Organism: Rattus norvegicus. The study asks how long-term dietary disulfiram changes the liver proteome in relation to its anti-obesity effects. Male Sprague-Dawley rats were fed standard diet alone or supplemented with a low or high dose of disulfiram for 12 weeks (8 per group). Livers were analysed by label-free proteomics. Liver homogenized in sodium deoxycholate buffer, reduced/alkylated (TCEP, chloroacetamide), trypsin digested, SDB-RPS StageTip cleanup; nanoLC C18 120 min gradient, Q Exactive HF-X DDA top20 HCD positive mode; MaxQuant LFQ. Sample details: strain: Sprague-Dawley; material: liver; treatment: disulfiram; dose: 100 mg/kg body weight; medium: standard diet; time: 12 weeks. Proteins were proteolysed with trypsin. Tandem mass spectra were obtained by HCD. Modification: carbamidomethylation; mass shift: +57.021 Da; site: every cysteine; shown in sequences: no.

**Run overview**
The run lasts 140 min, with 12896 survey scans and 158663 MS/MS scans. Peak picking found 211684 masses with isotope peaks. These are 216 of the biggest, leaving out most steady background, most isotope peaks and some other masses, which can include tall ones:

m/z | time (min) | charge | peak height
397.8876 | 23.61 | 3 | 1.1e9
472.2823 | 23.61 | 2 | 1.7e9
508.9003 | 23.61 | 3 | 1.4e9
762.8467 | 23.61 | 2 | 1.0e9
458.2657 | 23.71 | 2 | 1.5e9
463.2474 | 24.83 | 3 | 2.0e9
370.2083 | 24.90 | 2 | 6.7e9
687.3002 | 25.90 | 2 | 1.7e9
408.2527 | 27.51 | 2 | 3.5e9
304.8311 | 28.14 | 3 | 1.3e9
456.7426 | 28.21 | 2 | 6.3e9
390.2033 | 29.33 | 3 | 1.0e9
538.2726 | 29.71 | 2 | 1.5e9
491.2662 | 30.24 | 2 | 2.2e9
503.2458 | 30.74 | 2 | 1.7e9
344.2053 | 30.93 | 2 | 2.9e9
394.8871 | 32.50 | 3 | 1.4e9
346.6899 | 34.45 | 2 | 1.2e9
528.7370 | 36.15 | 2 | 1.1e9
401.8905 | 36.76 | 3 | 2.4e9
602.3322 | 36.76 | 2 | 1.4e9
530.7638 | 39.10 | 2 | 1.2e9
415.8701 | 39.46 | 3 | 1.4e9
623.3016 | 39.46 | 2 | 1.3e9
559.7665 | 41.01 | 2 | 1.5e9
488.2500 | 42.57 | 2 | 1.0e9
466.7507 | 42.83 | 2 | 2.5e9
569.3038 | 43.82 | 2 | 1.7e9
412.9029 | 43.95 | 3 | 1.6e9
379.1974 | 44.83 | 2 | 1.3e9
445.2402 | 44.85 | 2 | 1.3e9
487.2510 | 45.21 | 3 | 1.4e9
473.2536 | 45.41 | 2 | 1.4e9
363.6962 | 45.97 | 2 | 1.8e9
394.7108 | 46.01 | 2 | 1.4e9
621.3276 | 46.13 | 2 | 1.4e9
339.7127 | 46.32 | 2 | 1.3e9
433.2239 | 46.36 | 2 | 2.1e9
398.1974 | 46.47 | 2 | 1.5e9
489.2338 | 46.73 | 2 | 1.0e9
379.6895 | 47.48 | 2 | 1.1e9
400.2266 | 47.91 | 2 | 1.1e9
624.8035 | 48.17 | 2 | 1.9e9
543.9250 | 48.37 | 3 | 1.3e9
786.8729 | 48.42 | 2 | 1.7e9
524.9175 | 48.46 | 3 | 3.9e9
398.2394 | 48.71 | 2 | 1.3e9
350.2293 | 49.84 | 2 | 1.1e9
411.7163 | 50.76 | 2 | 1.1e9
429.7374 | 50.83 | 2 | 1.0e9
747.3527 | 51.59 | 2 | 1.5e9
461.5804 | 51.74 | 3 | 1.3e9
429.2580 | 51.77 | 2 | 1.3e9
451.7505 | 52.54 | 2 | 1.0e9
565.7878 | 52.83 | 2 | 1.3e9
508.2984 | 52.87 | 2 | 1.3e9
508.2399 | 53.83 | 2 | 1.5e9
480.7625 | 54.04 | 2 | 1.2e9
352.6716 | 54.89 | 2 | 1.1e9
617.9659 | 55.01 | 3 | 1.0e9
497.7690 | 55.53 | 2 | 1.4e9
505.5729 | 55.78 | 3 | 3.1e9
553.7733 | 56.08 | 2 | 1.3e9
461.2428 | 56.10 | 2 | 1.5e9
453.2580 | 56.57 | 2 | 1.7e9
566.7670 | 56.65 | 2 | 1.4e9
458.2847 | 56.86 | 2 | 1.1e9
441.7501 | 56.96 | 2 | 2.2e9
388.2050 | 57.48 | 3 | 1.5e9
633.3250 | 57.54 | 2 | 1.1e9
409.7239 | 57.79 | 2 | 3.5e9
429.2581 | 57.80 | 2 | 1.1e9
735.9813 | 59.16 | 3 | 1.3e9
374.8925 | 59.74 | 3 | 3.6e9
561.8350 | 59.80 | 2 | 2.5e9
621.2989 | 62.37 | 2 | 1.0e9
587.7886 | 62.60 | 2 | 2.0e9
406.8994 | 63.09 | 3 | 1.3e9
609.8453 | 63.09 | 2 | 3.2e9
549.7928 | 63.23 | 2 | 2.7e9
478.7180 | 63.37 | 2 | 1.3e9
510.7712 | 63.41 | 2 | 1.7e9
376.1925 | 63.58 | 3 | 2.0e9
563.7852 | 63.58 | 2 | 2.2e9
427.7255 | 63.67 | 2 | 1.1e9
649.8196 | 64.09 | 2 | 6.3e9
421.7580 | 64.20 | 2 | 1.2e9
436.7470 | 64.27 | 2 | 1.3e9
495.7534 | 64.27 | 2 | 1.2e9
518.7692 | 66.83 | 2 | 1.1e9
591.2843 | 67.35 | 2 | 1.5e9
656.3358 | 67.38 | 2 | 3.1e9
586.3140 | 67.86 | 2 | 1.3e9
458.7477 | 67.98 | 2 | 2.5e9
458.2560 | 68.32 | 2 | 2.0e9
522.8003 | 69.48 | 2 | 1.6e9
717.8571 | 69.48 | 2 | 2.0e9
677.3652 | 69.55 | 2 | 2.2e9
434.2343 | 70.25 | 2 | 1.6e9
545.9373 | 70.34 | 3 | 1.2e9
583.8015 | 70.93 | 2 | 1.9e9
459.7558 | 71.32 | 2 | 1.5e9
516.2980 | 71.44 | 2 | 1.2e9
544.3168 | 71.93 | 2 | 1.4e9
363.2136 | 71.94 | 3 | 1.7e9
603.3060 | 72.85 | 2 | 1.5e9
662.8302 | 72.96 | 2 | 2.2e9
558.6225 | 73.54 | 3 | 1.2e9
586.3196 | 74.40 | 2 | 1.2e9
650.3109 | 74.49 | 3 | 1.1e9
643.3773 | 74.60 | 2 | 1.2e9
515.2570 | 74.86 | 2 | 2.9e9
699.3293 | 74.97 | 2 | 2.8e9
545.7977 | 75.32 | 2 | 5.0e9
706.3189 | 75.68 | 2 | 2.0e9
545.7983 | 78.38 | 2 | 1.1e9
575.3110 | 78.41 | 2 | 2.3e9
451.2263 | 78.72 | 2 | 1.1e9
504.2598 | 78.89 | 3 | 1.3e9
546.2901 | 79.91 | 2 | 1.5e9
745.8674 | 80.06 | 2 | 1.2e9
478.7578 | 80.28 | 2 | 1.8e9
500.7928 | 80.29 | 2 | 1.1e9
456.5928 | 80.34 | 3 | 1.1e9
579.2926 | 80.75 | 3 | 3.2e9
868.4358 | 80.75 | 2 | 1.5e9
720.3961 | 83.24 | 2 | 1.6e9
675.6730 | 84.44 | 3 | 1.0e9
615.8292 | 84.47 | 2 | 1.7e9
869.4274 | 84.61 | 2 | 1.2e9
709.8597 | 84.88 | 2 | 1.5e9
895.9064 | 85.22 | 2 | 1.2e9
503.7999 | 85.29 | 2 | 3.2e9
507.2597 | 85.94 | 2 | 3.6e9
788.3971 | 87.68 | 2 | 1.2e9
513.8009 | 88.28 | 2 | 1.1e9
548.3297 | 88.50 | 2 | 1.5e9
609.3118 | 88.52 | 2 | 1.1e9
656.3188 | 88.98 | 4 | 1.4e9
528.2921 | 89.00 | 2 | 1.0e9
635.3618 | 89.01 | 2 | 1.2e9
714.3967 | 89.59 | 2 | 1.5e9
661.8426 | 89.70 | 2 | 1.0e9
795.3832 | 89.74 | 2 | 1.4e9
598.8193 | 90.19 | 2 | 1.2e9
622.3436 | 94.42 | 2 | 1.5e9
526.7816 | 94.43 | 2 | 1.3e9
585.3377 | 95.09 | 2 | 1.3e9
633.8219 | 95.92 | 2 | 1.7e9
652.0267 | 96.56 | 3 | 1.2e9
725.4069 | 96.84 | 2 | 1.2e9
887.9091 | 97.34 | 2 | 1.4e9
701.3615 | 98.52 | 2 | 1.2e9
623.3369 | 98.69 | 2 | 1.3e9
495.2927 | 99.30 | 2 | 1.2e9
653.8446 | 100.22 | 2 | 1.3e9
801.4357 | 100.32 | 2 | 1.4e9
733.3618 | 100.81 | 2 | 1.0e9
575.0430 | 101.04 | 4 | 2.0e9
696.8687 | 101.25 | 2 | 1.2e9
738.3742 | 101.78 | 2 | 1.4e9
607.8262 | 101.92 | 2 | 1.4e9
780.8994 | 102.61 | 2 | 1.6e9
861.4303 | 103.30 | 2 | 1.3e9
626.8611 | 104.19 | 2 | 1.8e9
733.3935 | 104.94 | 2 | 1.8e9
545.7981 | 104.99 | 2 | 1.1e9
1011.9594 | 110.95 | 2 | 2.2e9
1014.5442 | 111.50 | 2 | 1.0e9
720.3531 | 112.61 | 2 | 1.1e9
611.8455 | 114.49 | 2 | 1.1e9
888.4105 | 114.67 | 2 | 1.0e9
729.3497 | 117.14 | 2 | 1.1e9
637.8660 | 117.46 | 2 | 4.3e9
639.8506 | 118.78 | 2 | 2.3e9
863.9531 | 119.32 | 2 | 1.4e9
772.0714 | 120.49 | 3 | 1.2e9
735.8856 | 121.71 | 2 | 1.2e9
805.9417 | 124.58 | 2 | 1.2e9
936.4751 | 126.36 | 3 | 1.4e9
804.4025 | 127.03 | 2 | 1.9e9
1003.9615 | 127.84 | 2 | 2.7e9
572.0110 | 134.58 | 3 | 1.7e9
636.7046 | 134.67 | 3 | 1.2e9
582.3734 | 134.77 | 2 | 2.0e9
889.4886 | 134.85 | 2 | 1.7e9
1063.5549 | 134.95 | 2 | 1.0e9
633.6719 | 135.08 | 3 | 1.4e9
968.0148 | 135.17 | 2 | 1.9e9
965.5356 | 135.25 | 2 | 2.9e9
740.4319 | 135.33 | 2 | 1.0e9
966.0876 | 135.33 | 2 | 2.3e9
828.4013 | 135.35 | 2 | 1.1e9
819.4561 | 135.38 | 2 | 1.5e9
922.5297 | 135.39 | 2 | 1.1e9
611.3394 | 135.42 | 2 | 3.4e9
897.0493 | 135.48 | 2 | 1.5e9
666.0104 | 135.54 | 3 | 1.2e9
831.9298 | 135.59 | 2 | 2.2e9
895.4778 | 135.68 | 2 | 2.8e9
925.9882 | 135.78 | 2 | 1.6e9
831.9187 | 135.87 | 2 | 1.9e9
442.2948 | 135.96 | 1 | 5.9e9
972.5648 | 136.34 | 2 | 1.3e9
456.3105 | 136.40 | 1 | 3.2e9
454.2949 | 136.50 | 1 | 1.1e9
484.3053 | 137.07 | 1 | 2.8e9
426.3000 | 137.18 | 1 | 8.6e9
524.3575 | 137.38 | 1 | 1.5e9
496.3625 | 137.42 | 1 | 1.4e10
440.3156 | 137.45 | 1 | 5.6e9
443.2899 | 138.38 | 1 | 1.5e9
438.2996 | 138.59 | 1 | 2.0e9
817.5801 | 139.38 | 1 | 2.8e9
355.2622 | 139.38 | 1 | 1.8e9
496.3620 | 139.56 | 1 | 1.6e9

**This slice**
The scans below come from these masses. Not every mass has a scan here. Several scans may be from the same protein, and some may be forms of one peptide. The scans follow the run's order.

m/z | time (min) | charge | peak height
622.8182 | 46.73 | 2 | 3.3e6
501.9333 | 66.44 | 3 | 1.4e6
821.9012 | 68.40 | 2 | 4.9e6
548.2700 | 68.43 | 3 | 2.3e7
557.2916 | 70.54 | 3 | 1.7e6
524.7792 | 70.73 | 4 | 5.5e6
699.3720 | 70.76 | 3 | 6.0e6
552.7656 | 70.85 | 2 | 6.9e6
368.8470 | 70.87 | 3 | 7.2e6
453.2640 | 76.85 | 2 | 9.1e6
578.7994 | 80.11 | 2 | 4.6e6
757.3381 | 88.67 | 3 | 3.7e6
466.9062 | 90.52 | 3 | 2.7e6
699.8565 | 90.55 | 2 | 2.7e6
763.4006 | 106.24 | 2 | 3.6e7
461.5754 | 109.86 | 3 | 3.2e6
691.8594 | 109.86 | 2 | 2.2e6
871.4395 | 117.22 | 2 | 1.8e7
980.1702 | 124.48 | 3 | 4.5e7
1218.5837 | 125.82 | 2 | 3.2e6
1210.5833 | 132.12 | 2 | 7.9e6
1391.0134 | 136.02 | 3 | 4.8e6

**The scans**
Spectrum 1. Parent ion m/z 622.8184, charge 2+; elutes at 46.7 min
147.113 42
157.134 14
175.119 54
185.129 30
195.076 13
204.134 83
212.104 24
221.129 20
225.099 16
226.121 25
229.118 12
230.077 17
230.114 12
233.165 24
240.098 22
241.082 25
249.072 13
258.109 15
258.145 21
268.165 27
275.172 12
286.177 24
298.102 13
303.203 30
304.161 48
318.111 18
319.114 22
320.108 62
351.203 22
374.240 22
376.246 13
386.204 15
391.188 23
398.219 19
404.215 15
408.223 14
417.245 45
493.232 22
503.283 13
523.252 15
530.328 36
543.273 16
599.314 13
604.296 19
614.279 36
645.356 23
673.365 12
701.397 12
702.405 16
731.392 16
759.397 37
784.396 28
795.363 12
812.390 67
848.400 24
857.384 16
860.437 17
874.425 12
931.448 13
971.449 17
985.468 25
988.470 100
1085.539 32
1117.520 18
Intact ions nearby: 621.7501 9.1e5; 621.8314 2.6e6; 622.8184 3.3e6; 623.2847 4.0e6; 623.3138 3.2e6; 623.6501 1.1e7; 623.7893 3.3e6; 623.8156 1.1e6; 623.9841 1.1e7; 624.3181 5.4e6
Leading candidate: LATFPSTENHK, highly likely
Annotated peaks: 147.113 [y1], 398.219 [y3], 812.390 [y7], 185.129 [b2], 286.177 [b3], 795.363 [y7-NH3], 268.165 [b3-H2O], 599.314 [b6-H2O], 157.134 [a2]
Another precursor seems to contribute: QEGGDNDLIER, 2+, precursor 623.29. Ions: 175.119 [y1], 258.109 [b2], 304.161 [y2], 417.245 [y3], 530.328 [y4], 645.356 [y5], 759.397 [y6], 874.425 [y7], 931.448 [y8], 988.470 [y9]

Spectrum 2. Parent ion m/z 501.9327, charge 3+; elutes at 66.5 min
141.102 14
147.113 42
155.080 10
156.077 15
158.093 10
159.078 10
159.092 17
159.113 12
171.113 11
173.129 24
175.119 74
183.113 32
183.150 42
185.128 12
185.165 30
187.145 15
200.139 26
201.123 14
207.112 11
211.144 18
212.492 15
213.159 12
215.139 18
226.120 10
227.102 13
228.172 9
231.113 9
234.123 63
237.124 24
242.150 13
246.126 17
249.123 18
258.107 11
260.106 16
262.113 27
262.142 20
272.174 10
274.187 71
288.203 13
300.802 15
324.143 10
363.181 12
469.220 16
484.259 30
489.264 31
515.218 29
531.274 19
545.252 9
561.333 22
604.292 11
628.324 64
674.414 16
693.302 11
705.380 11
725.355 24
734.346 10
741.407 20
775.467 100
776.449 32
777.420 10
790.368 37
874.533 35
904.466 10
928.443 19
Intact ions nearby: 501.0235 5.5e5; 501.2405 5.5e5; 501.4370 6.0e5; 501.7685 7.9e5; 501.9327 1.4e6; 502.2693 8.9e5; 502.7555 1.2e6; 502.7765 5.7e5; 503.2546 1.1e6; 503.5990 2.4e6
Leading candidate: no reliable match

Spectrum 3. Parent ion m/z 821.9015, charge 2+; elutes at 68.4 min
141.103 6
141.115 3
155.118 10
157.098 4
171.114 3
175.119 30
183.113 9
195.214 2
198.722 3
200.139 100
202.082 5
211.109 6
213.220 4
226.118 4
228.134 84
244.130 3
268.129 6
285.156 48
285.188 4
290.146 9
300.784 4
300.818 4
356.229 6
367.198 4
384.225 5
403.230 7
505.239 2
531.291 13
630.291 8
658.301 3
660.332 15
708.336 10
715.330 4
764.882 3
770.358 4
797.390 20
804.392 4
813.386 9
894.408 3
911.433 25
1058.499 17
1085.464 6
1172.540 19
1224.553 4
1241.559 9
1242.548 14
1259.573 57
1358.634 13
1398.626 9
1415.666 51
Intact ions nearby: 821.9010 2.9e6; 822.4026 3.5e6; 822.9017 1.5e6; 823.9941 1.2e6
Leading candidate: NIGVSNFNHEQLDR, almost certain
Annotated peaks: 175.119 [y1], 290.146 [y2], 403.230 [y3], 531.291 [y4], 660.332 [y5], 797.390 [y6], 911.433 [y7], 1058.499 [y8], 1172.540 [y9], 1259.573 [y10], 630.291 [y10 2+], 1358.634 [y11], 1415.666 [y12], 708.336 [y12 2+], 764.882 [y13 2+], 228.134 [b2], 285.156 [b3], 384.225 [b4], 894.408 [y7-NH3], 1241.559 [y10-H2O], 1242.548 [y10-NH3], 1398.626 [y12-NH3], 211.109 [b2-NH3], 268.129 [b3-NH3], 367.198 [b4-NH3], 200.139 [a2], 356.229 [a4], 813.386 [precursor-NH3 2+], 157.098 [int GV], 171.114 [int IG], 202.082 [int SN], 226.118 [int GVS-H2O], 244.130 [int GVS]

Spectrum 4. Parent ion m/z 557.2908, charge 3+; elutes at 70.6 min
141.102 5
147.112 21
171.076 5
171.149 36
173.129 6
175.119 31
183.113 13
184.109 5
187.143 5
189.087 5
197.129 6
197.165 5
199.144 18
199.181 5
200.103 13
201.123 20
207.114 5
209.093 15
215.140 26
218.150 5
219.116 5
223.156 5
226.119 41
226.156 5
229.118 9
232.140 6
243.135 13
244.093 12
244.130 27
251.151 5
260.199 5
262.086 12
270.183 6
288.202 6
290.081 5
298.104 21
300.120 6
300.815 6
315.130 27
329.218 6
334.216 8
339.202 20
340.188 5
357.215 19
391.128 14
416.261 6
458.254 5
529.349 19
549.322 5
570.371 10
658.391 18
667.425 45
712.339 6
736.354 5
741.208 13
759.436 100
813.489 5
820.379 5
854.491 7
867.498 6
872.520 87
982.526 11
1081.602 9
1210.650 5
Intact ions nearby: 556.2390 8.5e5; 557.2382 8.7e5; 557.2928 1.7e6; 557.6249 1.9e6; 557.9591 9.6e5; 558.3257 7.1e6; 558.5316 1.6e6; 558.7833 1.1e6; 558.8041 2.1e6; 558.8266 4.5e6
Leading candidate: VVTCEVDAEPPKLGR, almost certain
Annotated peaks: 175.119 [y1], 232.140 [y2], 570.371 [y5], 667.425 [y6], 334.216 [y6 2+], 867.498 [y8], 982.526 [y9], 1081.602 [y10], 1210.650 [y11], 199.144 [b2], 171.149 [a2], 391.128 [int TCE]

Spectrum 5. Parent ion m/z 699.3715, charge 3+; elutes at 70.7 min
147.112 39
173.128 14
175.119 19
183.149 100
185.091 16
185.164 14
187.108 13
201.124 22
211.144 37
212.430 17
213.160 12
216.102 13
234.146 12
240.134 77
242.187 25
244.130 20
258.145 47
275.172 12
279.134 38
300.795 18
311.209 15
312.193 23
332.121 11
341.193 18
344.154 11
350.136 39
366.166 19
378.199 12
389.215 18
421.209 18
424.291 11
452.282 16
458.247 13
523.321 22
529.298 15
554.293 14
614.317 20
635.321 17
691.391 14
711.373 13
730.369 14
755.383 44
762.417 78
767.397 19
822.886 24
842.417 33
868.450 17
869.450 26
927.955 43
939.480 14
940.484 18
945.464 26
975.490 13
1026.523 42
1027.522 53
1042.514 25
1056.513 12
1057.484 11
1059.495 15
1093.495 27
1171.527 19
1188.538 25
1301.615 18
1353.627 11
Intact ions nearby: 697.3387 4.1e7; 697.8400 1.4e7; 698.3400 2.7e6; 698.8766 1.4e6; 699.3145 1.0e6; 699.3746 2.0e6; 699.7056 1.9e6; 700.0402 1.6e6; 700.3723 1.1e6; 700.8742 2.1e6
Leading candidate: IKPITNQIECHPYLNQK, almost certain
Annotated peaks: 147.112 [y1], 275.172 [y2], 389.215 [y3], 762.417 [y6], 1059.495 [y8], 1188.538 [y9], 1301.615 [y10], 822.886 [y13 2+], 927.955 [y15 2+], 242.187 [b2], 975.490 [b16 2+], 258.145 [y2-NH3], 1171.527 [y9-NH3], 344.154 [int TNQ], 554.293 [int PITNQ]

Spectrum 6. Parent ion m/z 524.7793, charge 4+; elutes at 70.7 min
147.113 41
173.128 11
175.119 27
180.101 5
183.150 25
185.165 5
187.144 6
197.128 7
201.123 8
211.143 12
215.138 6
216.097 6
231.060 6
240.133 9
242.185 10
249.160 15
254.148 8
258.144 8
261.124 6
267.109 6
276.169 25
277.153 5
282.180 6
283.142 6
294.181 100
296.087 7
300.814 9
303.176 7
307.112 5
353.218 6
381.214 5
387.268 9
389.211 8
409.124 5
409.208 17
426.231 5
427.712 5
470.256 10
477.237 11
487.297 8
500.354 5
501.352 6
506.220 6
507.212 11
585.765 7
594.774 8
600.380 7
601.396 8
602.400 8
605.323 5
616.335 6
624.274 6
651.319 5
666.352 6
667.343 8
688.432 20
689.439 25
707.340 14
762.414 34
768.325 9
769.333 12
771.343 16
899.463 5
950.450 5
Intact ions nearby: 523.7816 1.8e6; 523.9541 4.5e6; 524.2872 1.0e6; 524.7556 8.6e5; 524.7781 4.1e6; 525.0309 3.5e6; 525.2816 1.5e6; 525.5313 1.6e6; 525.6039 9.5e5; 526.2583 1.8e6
The same neutral mass as scan 5, at another charge and at about the same time. Recurring here: that scan's b2, y1, y3 and y6.
Leading candidate: IKPITNQIECHPYLNQK, almost certain
Annotated peaks: 147.113 [y1], 389.211 [y3], 762.414 [y6], 899.463 [y7], 594.774 [y9 2+], 651.319 [y10 2+], 477.237 [y11 3+], 242.185 [b2], 258.144 [y2-NH3], 585.765 [y9-H2O 2+]

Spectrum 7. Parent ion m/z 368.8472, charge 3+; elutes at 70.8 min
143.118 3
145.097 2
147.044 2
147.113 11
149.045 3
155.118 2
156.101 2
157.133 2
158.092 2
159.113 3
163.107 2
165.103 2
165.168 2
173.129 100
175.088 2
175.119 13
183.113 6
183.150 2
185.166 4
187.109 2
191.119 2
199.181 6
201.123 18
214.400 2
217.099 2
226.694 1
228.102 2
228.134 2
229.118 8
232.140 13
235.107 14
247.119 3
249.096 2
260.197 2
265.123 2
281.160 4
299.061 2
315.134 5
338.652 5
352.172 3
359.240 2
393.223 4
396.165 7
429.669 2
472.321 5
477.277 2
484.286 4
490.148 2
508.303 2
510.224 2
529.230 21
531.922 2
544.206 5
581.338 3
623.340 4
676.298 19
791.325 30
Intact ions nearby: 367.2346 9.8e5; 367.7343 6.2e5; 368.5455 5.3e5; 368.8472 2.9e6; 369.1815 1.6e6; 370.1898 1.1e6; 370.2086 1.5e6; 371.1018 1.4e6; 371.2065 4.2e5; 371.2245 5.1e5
Leading candidate: SLIDFCHGR, almost certain
Annotated peaks: 175.119 [y1], 232.140 [y2], 529.230 [y4], 676.298 [y5], 338.652 [y5 2+], 791.325 [y6], 396.165 [y6 2+], 201.123 [b2], 158.092 [y1-NH3], 352.172 [y3-NH3], 183.113 [b2-H2O], 173.129 [a2], 229.118 [int ID]

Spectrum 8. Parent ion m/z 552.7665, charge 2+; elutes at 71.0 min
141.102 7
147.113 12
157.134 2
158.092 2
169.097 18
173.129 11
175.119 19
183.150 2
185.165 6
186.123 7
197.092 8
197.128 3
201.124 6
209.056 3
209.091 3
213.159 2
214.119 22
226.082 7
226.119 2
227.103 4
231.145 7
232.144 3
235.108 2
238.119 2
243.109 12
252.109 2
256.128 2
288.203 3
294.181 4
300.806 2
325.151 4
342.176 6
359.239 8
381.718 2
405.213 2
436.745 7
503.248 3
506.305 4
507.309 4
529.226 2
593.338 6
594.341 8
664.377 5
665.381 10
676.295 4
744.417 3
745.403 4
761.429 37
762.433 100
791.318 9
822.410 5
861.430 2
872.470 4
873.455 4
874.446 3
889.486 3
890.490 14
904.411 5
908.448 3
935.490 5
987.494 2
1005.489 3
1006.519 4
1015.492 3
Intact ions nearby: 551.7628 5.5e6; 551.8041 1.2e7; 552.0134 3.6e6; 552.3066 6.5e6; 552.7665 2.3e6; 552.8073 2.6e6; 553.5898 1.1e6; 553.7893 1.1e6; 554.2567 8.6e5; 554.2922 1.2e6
The same neutral mass as scan 7, in a different charge state and at about the same time. Recurring here: that scan's b2, y1, y2, y4, y5 and y6.
Leading candidate: SLIDFCHGR, highly likely
Annotated peaks: 175.119 [y1], 232.144 [y2], 529.226 [y4], 676.295 [y5], 791.318 [y6], 904.411 [y7], 201.124 [b2], 158.092 [y1-NH3], 173.129 [a2]

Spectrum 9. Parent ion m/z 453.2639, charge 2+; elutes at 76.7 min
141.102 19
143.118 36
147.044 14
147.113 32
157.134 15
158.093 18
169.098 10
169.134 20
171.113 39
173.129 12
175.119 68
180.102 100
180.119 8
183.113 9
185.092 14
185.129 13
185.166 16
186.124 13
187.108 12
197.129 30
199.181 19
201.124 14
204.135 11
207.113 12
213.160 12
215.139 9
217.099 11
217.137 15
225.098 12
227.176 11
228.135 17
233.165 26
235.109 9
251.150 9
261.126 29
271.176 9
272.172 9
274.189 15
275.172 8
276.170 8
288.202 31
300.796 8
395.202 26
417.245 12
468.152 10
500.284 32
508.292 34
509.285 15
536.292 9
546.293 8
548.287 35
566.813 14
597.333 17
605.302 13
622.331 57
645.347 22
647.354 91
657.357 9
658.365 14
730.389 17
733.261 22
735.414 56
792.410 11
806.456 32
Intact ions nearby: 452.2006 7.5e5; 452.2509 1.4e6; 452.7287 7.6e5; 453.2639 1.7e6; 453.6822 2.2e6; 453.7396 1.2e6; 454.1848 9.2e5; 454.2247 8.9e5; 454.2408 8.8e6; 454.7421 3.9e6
Leading candidate: VAINLGYR, almost certain
Annotated peaks: 175.119 [y1], 395.202 [y3], 508.292 [y4], 622.331 [y5], 735.414 [y6], 806.456 [y7], 171.113 [b2], 158.093 [y1-NH3], 605.302 [y5-NH3], 143.118 [a2]

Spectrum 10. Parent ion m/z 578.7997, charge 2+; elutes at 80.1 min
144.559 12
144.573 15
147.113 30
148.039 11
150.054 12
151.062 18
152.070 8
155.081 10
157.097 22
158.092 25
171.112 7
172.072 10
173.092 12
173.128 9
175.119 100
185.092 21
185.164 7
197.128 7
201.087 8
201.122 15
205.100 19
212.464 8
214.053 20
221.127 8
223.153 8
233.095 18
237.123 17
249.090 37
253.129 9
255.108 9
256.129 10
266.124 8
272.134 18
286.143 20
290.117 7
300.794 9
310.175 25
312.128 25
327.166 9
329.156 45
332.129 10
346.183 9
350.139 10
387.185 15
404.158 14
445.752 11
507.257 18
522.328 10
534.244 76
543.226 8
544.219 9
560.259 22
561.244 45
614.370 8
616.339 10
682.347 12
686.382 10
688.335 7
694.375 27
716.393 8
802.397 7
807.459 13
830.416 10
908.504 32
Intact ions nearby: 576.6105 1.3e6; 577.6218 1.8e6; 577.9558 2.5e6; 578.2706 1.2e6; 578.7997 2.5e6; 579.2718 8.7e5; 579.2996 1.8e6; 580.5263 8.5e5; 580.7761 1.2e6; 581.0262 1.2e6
Leading candidate: TM(+15.99)TLGDIVYK, almost certain
Annotated peaks: 147.113 [y1], 310.175 [y2], 522.328 [y4], 694.375 [y6], 807.459 [y7], 908.504 [y8], 249.090 [b2], 350.139 [b3], 445.752 [y8-H2O 2+], 185.092 [b2-CH4SO], 332.129 [b3-H2O]

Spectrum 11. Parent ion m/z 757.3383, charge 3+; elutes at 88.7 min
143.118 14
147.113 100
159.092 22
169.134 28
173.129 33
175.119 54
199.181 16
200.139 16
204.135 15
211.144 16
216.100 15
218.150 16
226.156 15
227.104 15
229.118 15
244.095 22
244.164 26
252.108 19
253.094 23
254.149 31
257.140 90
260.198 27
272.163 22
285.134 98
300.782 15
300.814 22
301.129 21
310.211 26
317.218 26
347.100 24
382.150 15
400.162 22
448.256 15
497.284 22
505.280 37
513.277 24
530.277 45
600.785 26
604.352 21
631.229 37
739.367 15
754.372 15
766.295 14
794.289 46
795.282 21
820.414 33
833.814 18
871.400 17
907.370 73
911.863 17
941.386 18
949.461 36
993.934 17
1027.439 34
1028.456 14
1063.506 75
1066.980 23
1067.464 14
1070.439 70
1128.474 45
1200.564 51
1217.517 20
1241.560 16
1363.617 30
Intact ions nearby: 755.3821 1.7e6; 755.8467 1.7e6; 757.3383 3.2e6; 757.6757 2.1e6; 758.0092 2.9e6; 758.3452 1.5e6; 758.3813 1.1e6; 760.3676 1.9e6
Leading candidate: HFDCAYLYHNESEVGMGIK, almost certain
Annotated peaks: 147.113 [y1], 260.198 [y2], 317.218 [y3], 448.256 [y4], 505.280 [y5], 604.352 [y6], 820.414 [y8], 949.461 [y9], 1063.506 [y10], 1200.564 [y11], 600.785 [y11 2+], 1363.617 [y12], 1066.980 [y18 2+], 285.134 [b2], 400.162 [b3], 631.229 [b5], 794.289 [b6], 907.370 [b7], 1070.439 [b8], 911.863 [b15 2+], 382.150 [b3-H2O], 257.140 [a2], 766.295 [a6], 216.100 [int NE-CO], 229.118 [int EV], 244.095 [int NE], 252.108 [int HN], 301.129 [int YH], 347.100 [int DCA]

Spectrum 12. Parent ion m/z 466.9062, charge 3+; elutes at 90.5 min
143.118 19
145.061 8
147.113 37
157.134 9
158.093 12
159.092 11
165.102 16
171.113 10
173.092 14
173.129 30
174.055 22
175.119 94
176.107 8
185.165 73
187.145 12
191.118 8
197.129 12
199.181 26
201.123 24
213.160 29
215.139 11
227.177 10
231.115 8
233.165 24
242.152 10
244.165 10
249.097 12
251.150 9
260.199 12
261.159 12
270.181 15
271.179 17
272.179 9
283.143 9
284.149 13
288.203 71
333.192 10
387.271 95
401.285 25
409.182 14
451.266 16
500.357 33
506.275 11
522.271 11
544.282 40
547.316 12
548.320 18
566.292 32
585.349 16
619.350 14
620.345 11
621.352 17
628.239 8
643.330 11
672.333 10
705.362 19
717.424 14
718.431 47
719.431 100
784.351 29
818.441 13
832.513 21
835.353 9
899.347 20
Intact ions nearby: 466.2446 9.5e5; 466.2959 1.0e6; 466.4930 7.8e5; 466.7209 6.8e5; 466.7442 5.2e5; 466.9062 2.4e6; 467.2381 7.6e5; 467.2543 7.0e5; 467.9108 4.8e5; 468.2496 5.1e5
Leading candidate: DGVHLM(+15.99)DDIVIR, almost certain
Annotated peaks: 175.119 [y1], 288.203 [y2], 387.271 [y3], 500.357 [y4], 409.182 [b4], 522.271 [b5], 899.347 [b8], 158.093 [y1-NH3], 271.179 [y2-NH3], 835.353 [b8-CH4SO], 145.061 [a2]

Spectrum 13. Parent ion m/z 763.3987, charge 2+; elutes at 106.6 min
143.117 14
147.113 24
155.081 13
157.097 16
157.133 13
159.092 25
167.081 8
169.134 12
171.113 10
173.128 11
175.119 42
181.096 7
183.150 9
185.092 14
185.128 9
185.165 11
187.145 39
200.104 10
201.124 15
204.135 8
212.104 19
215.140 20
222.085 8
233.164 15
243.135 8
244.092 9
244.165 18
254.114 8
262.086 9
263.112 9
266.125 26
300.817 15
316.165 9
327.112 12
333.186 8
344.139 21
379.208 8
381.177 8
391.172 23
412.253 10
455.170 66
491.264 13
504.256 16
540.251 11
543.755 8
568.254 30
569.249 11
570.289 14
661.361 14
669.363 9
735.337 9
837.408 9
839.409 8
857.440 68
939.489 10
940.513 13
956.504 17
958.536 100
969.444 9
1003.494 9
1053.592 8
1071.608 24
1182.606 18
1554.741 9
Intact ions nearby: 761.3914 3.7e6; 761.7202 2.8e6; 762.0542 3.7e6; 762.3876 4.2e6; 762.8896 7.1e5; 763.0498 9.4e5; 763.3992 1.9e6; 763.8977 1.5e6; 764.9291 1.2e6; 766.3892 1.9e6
Leading candidate: (+42.01)-M(+15.99)HQIPTVGLGTWK, almost certain
Annotated peaks: 147.113 [y1], 333.186 [y2], 491.264 [y4], 661.361 [y6], 958.536 [y9], 1071.608 [y10], 327.112 [b2], 455.170 [b3], 568.254 [b4], 316.165 [y2-NH3], 940.513 [y9-H2O], 263.112 [b2-CH4SO], 391.172 [b3-CH4SO], 504.256 [b4-CH4SO], 379.208 [int HQI], 159.092 [W immonium]

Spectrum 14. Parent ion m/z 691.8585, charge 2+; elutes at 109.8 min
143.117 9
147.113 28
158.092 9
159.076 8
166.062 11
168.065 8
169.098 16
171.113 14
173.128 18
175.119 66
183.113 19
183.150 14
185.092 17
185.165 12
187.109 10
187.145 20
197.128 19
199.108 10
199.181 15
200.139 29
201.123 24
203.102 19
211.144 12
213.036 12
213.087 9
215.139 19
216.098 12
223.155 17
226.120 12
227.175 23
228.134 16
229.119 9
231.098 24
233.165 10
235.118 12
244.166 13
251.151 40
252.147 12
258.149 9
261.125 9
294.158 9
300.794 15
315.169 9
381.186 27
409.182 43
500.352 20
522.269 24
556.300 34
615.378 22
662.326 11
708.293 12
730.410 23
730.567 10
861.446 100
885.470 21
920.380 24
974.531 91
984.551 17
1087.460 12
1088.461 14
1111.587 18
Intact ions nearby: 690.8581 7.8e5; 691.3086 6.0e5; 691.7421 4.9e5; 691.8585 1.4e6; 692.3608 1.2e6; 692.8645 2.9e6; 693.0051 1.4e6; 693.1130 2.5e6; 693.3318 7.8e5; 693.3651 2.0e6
Compared with scan 12, the neutral mass is about 15.99 Da lighter. The peaks in common include that scan's b4, b5, y1 and y4.
Leading candidate: DGVHLMDDIVIR, almost certain
Annotated peaks: 175.119 [y1], 500.352 [y4], 615.378 [y5], 730.410 [y6], 861.446 [y7], 974.531 [y8], 1111.587 [y9], 556.300 [y9 2+], 409.182 [b4], 522.269 [b5], 158.092 [y1-NH3], 381.186 [a4]

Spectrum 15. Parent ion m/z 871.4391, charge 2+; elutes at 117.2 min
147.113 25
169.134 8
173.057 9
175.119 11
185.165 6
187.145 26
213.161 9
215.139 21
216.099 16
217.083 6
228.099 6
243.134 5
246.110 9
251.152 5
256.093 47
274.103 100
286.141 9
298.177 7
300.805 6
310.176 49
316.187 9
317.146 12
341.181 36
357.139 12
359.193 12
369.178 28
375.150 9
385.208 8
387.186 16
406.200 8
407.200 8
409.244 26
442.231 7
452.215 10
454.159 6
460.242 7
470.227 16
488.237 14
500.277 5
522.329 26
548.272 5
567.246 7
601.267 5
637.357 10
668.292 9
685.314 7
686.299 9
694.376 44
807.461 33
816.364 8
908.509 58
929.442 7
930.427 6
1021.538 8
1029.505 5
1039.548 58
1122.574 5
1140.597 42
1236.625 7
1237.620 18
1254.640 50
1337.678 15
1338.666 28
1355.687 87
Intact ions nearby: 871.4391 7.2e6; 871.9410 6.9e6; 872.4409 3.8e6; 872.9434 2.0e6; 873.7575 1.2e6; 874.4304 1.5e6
Relative to scan 10, the neutral mass is about 585.28 Da heavier. Shared peaks include scan 10's y1, y2, y4, y6, y7 and y8.
Leading candidate: GDTITNTMTLGDIVYK, almost certain
Annotated peaks: 147.113 [y1], 310.176 [y2], 409.244 [y3], 522.329 [y4], 637.357 [y5], 694.376 [y6], 807.461 [y7], 908.509 [y8], 1039.548 [y9], 1140.597 [y10], 1254.640 [y11], 1355.687 [y12], 173.057 [b2], 274.103 [b3], 387.186 [b4], 488.237 [b5], 1021.538 [y9-H2O], 1236.625 [y11-H2O], 1237.620 [y11-NH3], 1337.678 [y12-H2O], 1338.666 [y12-NH3], 256.093 [b3-H2O], 369.178 [b4-H2O], 470.227 [b5-H2O], 685.314 [b7-H2O], 686.299 [b7-NH3], 246.110 [a3], 359.193 [a4], 460.242 [a5], 185.165 [int IV-CO], 187.145 [int TI-CO], 213.161 [int IV], 215.139 [int TI], 216.099 [int TN], 217.083 [int DT], 286.141 [int LGD], 298.177 [int TIT-H2O], 316.187 [int TIT], 317.146 [int TNT], 385.208 [int GDIV]

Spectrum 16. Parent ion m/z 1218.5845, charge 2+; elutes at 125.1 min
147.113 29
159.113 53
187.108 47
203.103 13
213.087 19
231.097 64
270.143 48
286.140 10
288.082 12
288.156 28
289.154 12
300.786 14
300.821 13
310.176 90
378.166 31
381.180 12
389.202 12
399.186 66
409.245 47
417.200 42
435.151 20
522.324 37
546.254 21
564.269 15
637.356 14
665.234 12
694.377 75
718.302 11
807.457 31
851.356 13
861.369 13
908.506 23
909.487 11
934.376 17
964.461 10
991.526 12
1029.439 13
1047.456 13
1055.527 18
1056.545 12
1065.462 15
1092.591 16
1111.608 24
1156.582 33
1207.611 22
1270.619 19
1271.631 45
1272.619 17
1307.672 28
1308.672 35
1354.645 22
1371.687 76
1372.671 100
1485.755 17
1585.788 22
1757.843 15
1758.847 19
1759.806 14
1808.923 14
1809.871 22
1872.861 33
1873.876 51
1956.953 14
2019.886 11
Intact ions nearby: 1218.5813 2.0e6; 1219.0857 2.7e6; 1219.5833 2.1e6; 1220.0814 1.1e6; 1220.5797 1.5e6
Compared with scan 10, the neutral mass is about 1279.57 Da heavier. The peaks in common include scan 10's y1, y2, y4, y6, y7 and y8.
Leading candidate: SVTEFN(+0.98)GDTITNTM(+15.99)TLGDIVYK, more likely than not
Annotated peaks: 147.113 [y1], 310.176 [y2], 409.245 [y3], 522.324 [y4], 637.356 [y5], 694.377 [y6], 807.457 [y7], 908.506 [y8], 1055.527 [y9], 1156.582 [y10], 1270.619 [y11], 1371.687 [y12], 1585.788 [y14], 1757.843 [y16], 1872.861 [y17], 187.108 [b2], 288.156 [b3], 417.200 [b4], 564.269 [b5], 851.356 [b8], 1065.462 [b10], 1092.591 [y10-CH4SO], 1354.645 [y12-NH3], 270.143 [b3-H2O], 399.186 [b4-H2O], 546.254 [b5-H2O], 718.302 [b7-H2O], 934.376 [b9-H2O], 1047.456 [b10-H2O], 159.113 [a2], 389.202 [a4], 203.103 [int TE-CO], 213.087 [int TE-H2O], 231.097 [int TE], 286.140 [int LGD], 288.082 [int N(+0.98)GD], 378.166 [int TEF], 435.151 [int FN(+0.98)GD], 1758.847 [y16 13C], 1873.876 [y17 13C]

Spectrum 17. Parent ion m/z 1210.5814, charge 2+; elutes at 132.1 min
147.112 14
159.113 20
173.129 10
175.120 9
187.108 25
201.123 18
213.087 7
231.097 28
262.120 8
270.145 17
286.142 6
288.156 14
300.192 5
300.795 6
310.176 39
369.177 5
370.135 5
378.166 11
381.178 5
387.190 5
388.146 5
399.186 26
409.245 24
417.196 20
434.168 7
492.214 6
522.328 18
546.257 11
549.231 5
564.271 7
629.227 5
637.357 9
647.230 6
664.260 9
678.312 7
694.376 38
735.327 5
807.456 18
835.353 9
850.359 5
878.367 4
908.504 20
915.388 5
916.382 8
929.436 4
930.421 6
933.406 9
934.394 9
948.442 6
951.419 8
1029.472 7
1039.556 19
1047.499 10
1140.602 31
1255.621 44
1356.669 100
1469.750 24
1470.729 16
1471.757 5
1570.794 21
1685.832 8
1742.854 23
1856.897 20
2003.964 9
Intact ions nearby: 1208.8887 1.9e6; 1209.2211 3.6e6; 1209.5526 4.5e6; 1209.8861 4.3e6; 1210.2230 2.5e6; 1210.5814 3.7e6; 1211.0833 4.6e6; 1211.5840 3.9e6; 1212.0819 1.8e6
Compared with scan 15, this peptide measures about 678.28 Da heavier. Shared peaks include that scan's y3, y4, y5, y6, y7, y8, y9 and y10.
Leading candidate: SVTEFNGDTITN(+0.98)TMTLGDIVYK, almost certain
Annotated peaks: 147.112 [y1], 310.176 [y2], 409.245 [y3], 522.328 [y4], 637.357 [y5], 694.376 [y6], 807.456 [y7], 908.504 [y8], 1039.556 [y9], 1140.602 [y10], 1255.621 [y11], 1356.669 [y12], 1469.750 [y13], 1570.794 [y14], 1685.832 [y15], 1742.854 [y16], 1856.897 [y17], 2003.964 [y18], 187.108 [b2], 288.156 [b3], 417.196 [b4], 564.271 [b5], 678.312 [b6], 735.327 [b7], 850.359 [b8], 951.419 [b9], 270.145 [b3-H2O], 399.186 [b4-H2O], 546.257 [b5-H2O], 933.406 [b9-H2O], 159.113 [a2], 173.129 [int VT-CO], 201.123 [int VT], 213.087 [int TE-H2O], 231.097 [int TE], 262.120 [int FN], 286.142 [int LGD], 378.166 [int TEF], 387.190 [int GDTI], 388.146 [int NGDT], 434.168 [int FNGD]

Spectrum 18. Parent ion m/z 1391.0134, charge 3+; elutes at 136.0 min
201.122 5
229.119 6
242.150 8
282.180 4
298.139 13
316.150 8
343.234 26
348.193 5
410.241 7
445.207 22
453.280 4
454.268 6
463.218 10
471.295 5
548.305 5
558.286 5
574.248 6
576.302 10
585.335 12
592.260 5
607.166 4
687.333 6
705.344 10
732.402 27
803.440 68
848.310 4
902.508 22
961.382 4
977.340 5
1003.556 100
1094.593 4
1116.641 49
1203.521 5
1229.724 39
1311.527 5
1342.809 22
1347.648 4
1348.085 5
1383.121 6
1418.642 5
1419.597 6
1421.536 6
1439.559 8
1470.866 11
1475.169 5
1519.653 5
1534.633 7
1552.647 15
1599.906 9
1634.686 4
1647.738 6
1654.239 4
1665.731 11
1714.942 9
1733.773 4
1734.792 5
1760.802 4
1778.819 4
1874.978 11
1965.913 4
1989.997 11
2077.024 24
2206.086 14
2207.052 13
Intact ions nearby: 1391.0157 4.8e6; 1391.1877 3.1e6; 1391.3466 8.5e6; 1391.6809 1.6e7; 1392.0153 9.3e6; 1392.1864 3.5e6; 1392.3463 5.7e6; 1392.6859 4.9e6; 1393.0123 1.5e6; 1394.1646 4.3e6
Leading candidate: LQPALQTLDELLAAGEAGTFDIAVVDADKENCTAYYER, about even
Annotated peaks: 1519.653 [y12], 1634.686 [y13], 1383.121 [y25 2+], 1418.642 [y26 2+], 1475.169 [y27 2+], 242.150 [b2], 410.241 [b4], 1874.978 [b19-H2O]

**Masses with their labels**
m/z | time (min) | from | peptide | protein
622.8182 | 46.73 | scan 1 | LATFPSTENHK | Akr1e2
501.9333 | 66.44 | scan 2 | unknown | -
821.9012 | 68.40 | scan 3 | NIGVSNFNHEQLDR | Akr1e2
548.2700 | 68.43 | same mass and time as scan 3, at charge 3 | NIGVSNFNHEQLDR | Akr1e2
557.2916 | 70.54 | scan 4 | VVTCEVDAEPPKLGR | Comtd1
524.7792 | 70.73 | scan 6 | IKPITNQIECHPYLNQK | Akr1e2
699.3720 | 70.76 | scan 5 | IKPITNQIECHPYLNQK | Akr1e2
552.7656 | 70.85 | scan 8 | SLIDFCHGR | Akr1e2
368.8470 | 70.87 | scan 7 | SLIDFCHGR | Akr1e2
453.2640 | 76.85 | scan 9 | VAINLGYR | Akr1e2
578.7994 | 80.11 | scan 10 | TM(+15.99)TLGDIVYK | Fabp1
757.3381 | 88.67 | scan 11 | HFDCAYLYHNESEVGMGIK | Akr1e2
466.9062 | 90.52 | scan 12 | DGVHLM(+15.99)DDIVIR | Akr1e2
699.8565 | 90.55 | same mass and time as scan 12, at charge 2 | DGVHLM(+15.99)DDIVIR | Akr1e2
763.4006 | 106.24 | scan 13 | (+42.01)-M(+15.99)HQIPTVGLGTWK | Akr1e2
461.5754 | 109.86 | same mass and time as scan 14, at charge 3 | DGVHLMDDIVIR | Akr1e2
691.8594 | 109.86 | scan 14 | DGVHLMDDIVIR | Akr1e2
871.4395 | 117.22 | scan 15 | GDTITNTMTLGDIVYK | Fabp1
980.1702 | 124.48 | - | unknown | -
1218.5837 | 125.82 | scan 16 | SVTEFN(+0.98)GDTITNTM(+15.99)TLGDIVYK (uncertain) | Fabp1, if the peptide is right
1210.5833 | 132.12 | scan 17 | SVTEFNGDTITN(+0.98)TMTLGDIVYK | Fabp1
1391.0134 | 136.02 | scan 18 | LQPALQTLDELLAAGEAGTFDIAVVDADKENCTAYYER (uncertain) | Comtd1, if the peptide is right

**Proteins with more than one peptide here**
- Scans 1, 3, 5, 6, 7, 8, 9, 11, 12, 13 and 14: 8 peptides of 1,5-anhydro-D-fructose reductase (Akr1e2, Q5U1Y4). These scans cover residues 1-13, 25-51, 147-160, 169-194, 209-220 and 283-293 of its 301 residues.
- Scans 10, 15 and 17: 3 peptides of Fatty acid-binding protein, liver (Fabp1, P02692). These scans cover residues 100-121 of its 127 residues. Scan 16 may belong here too.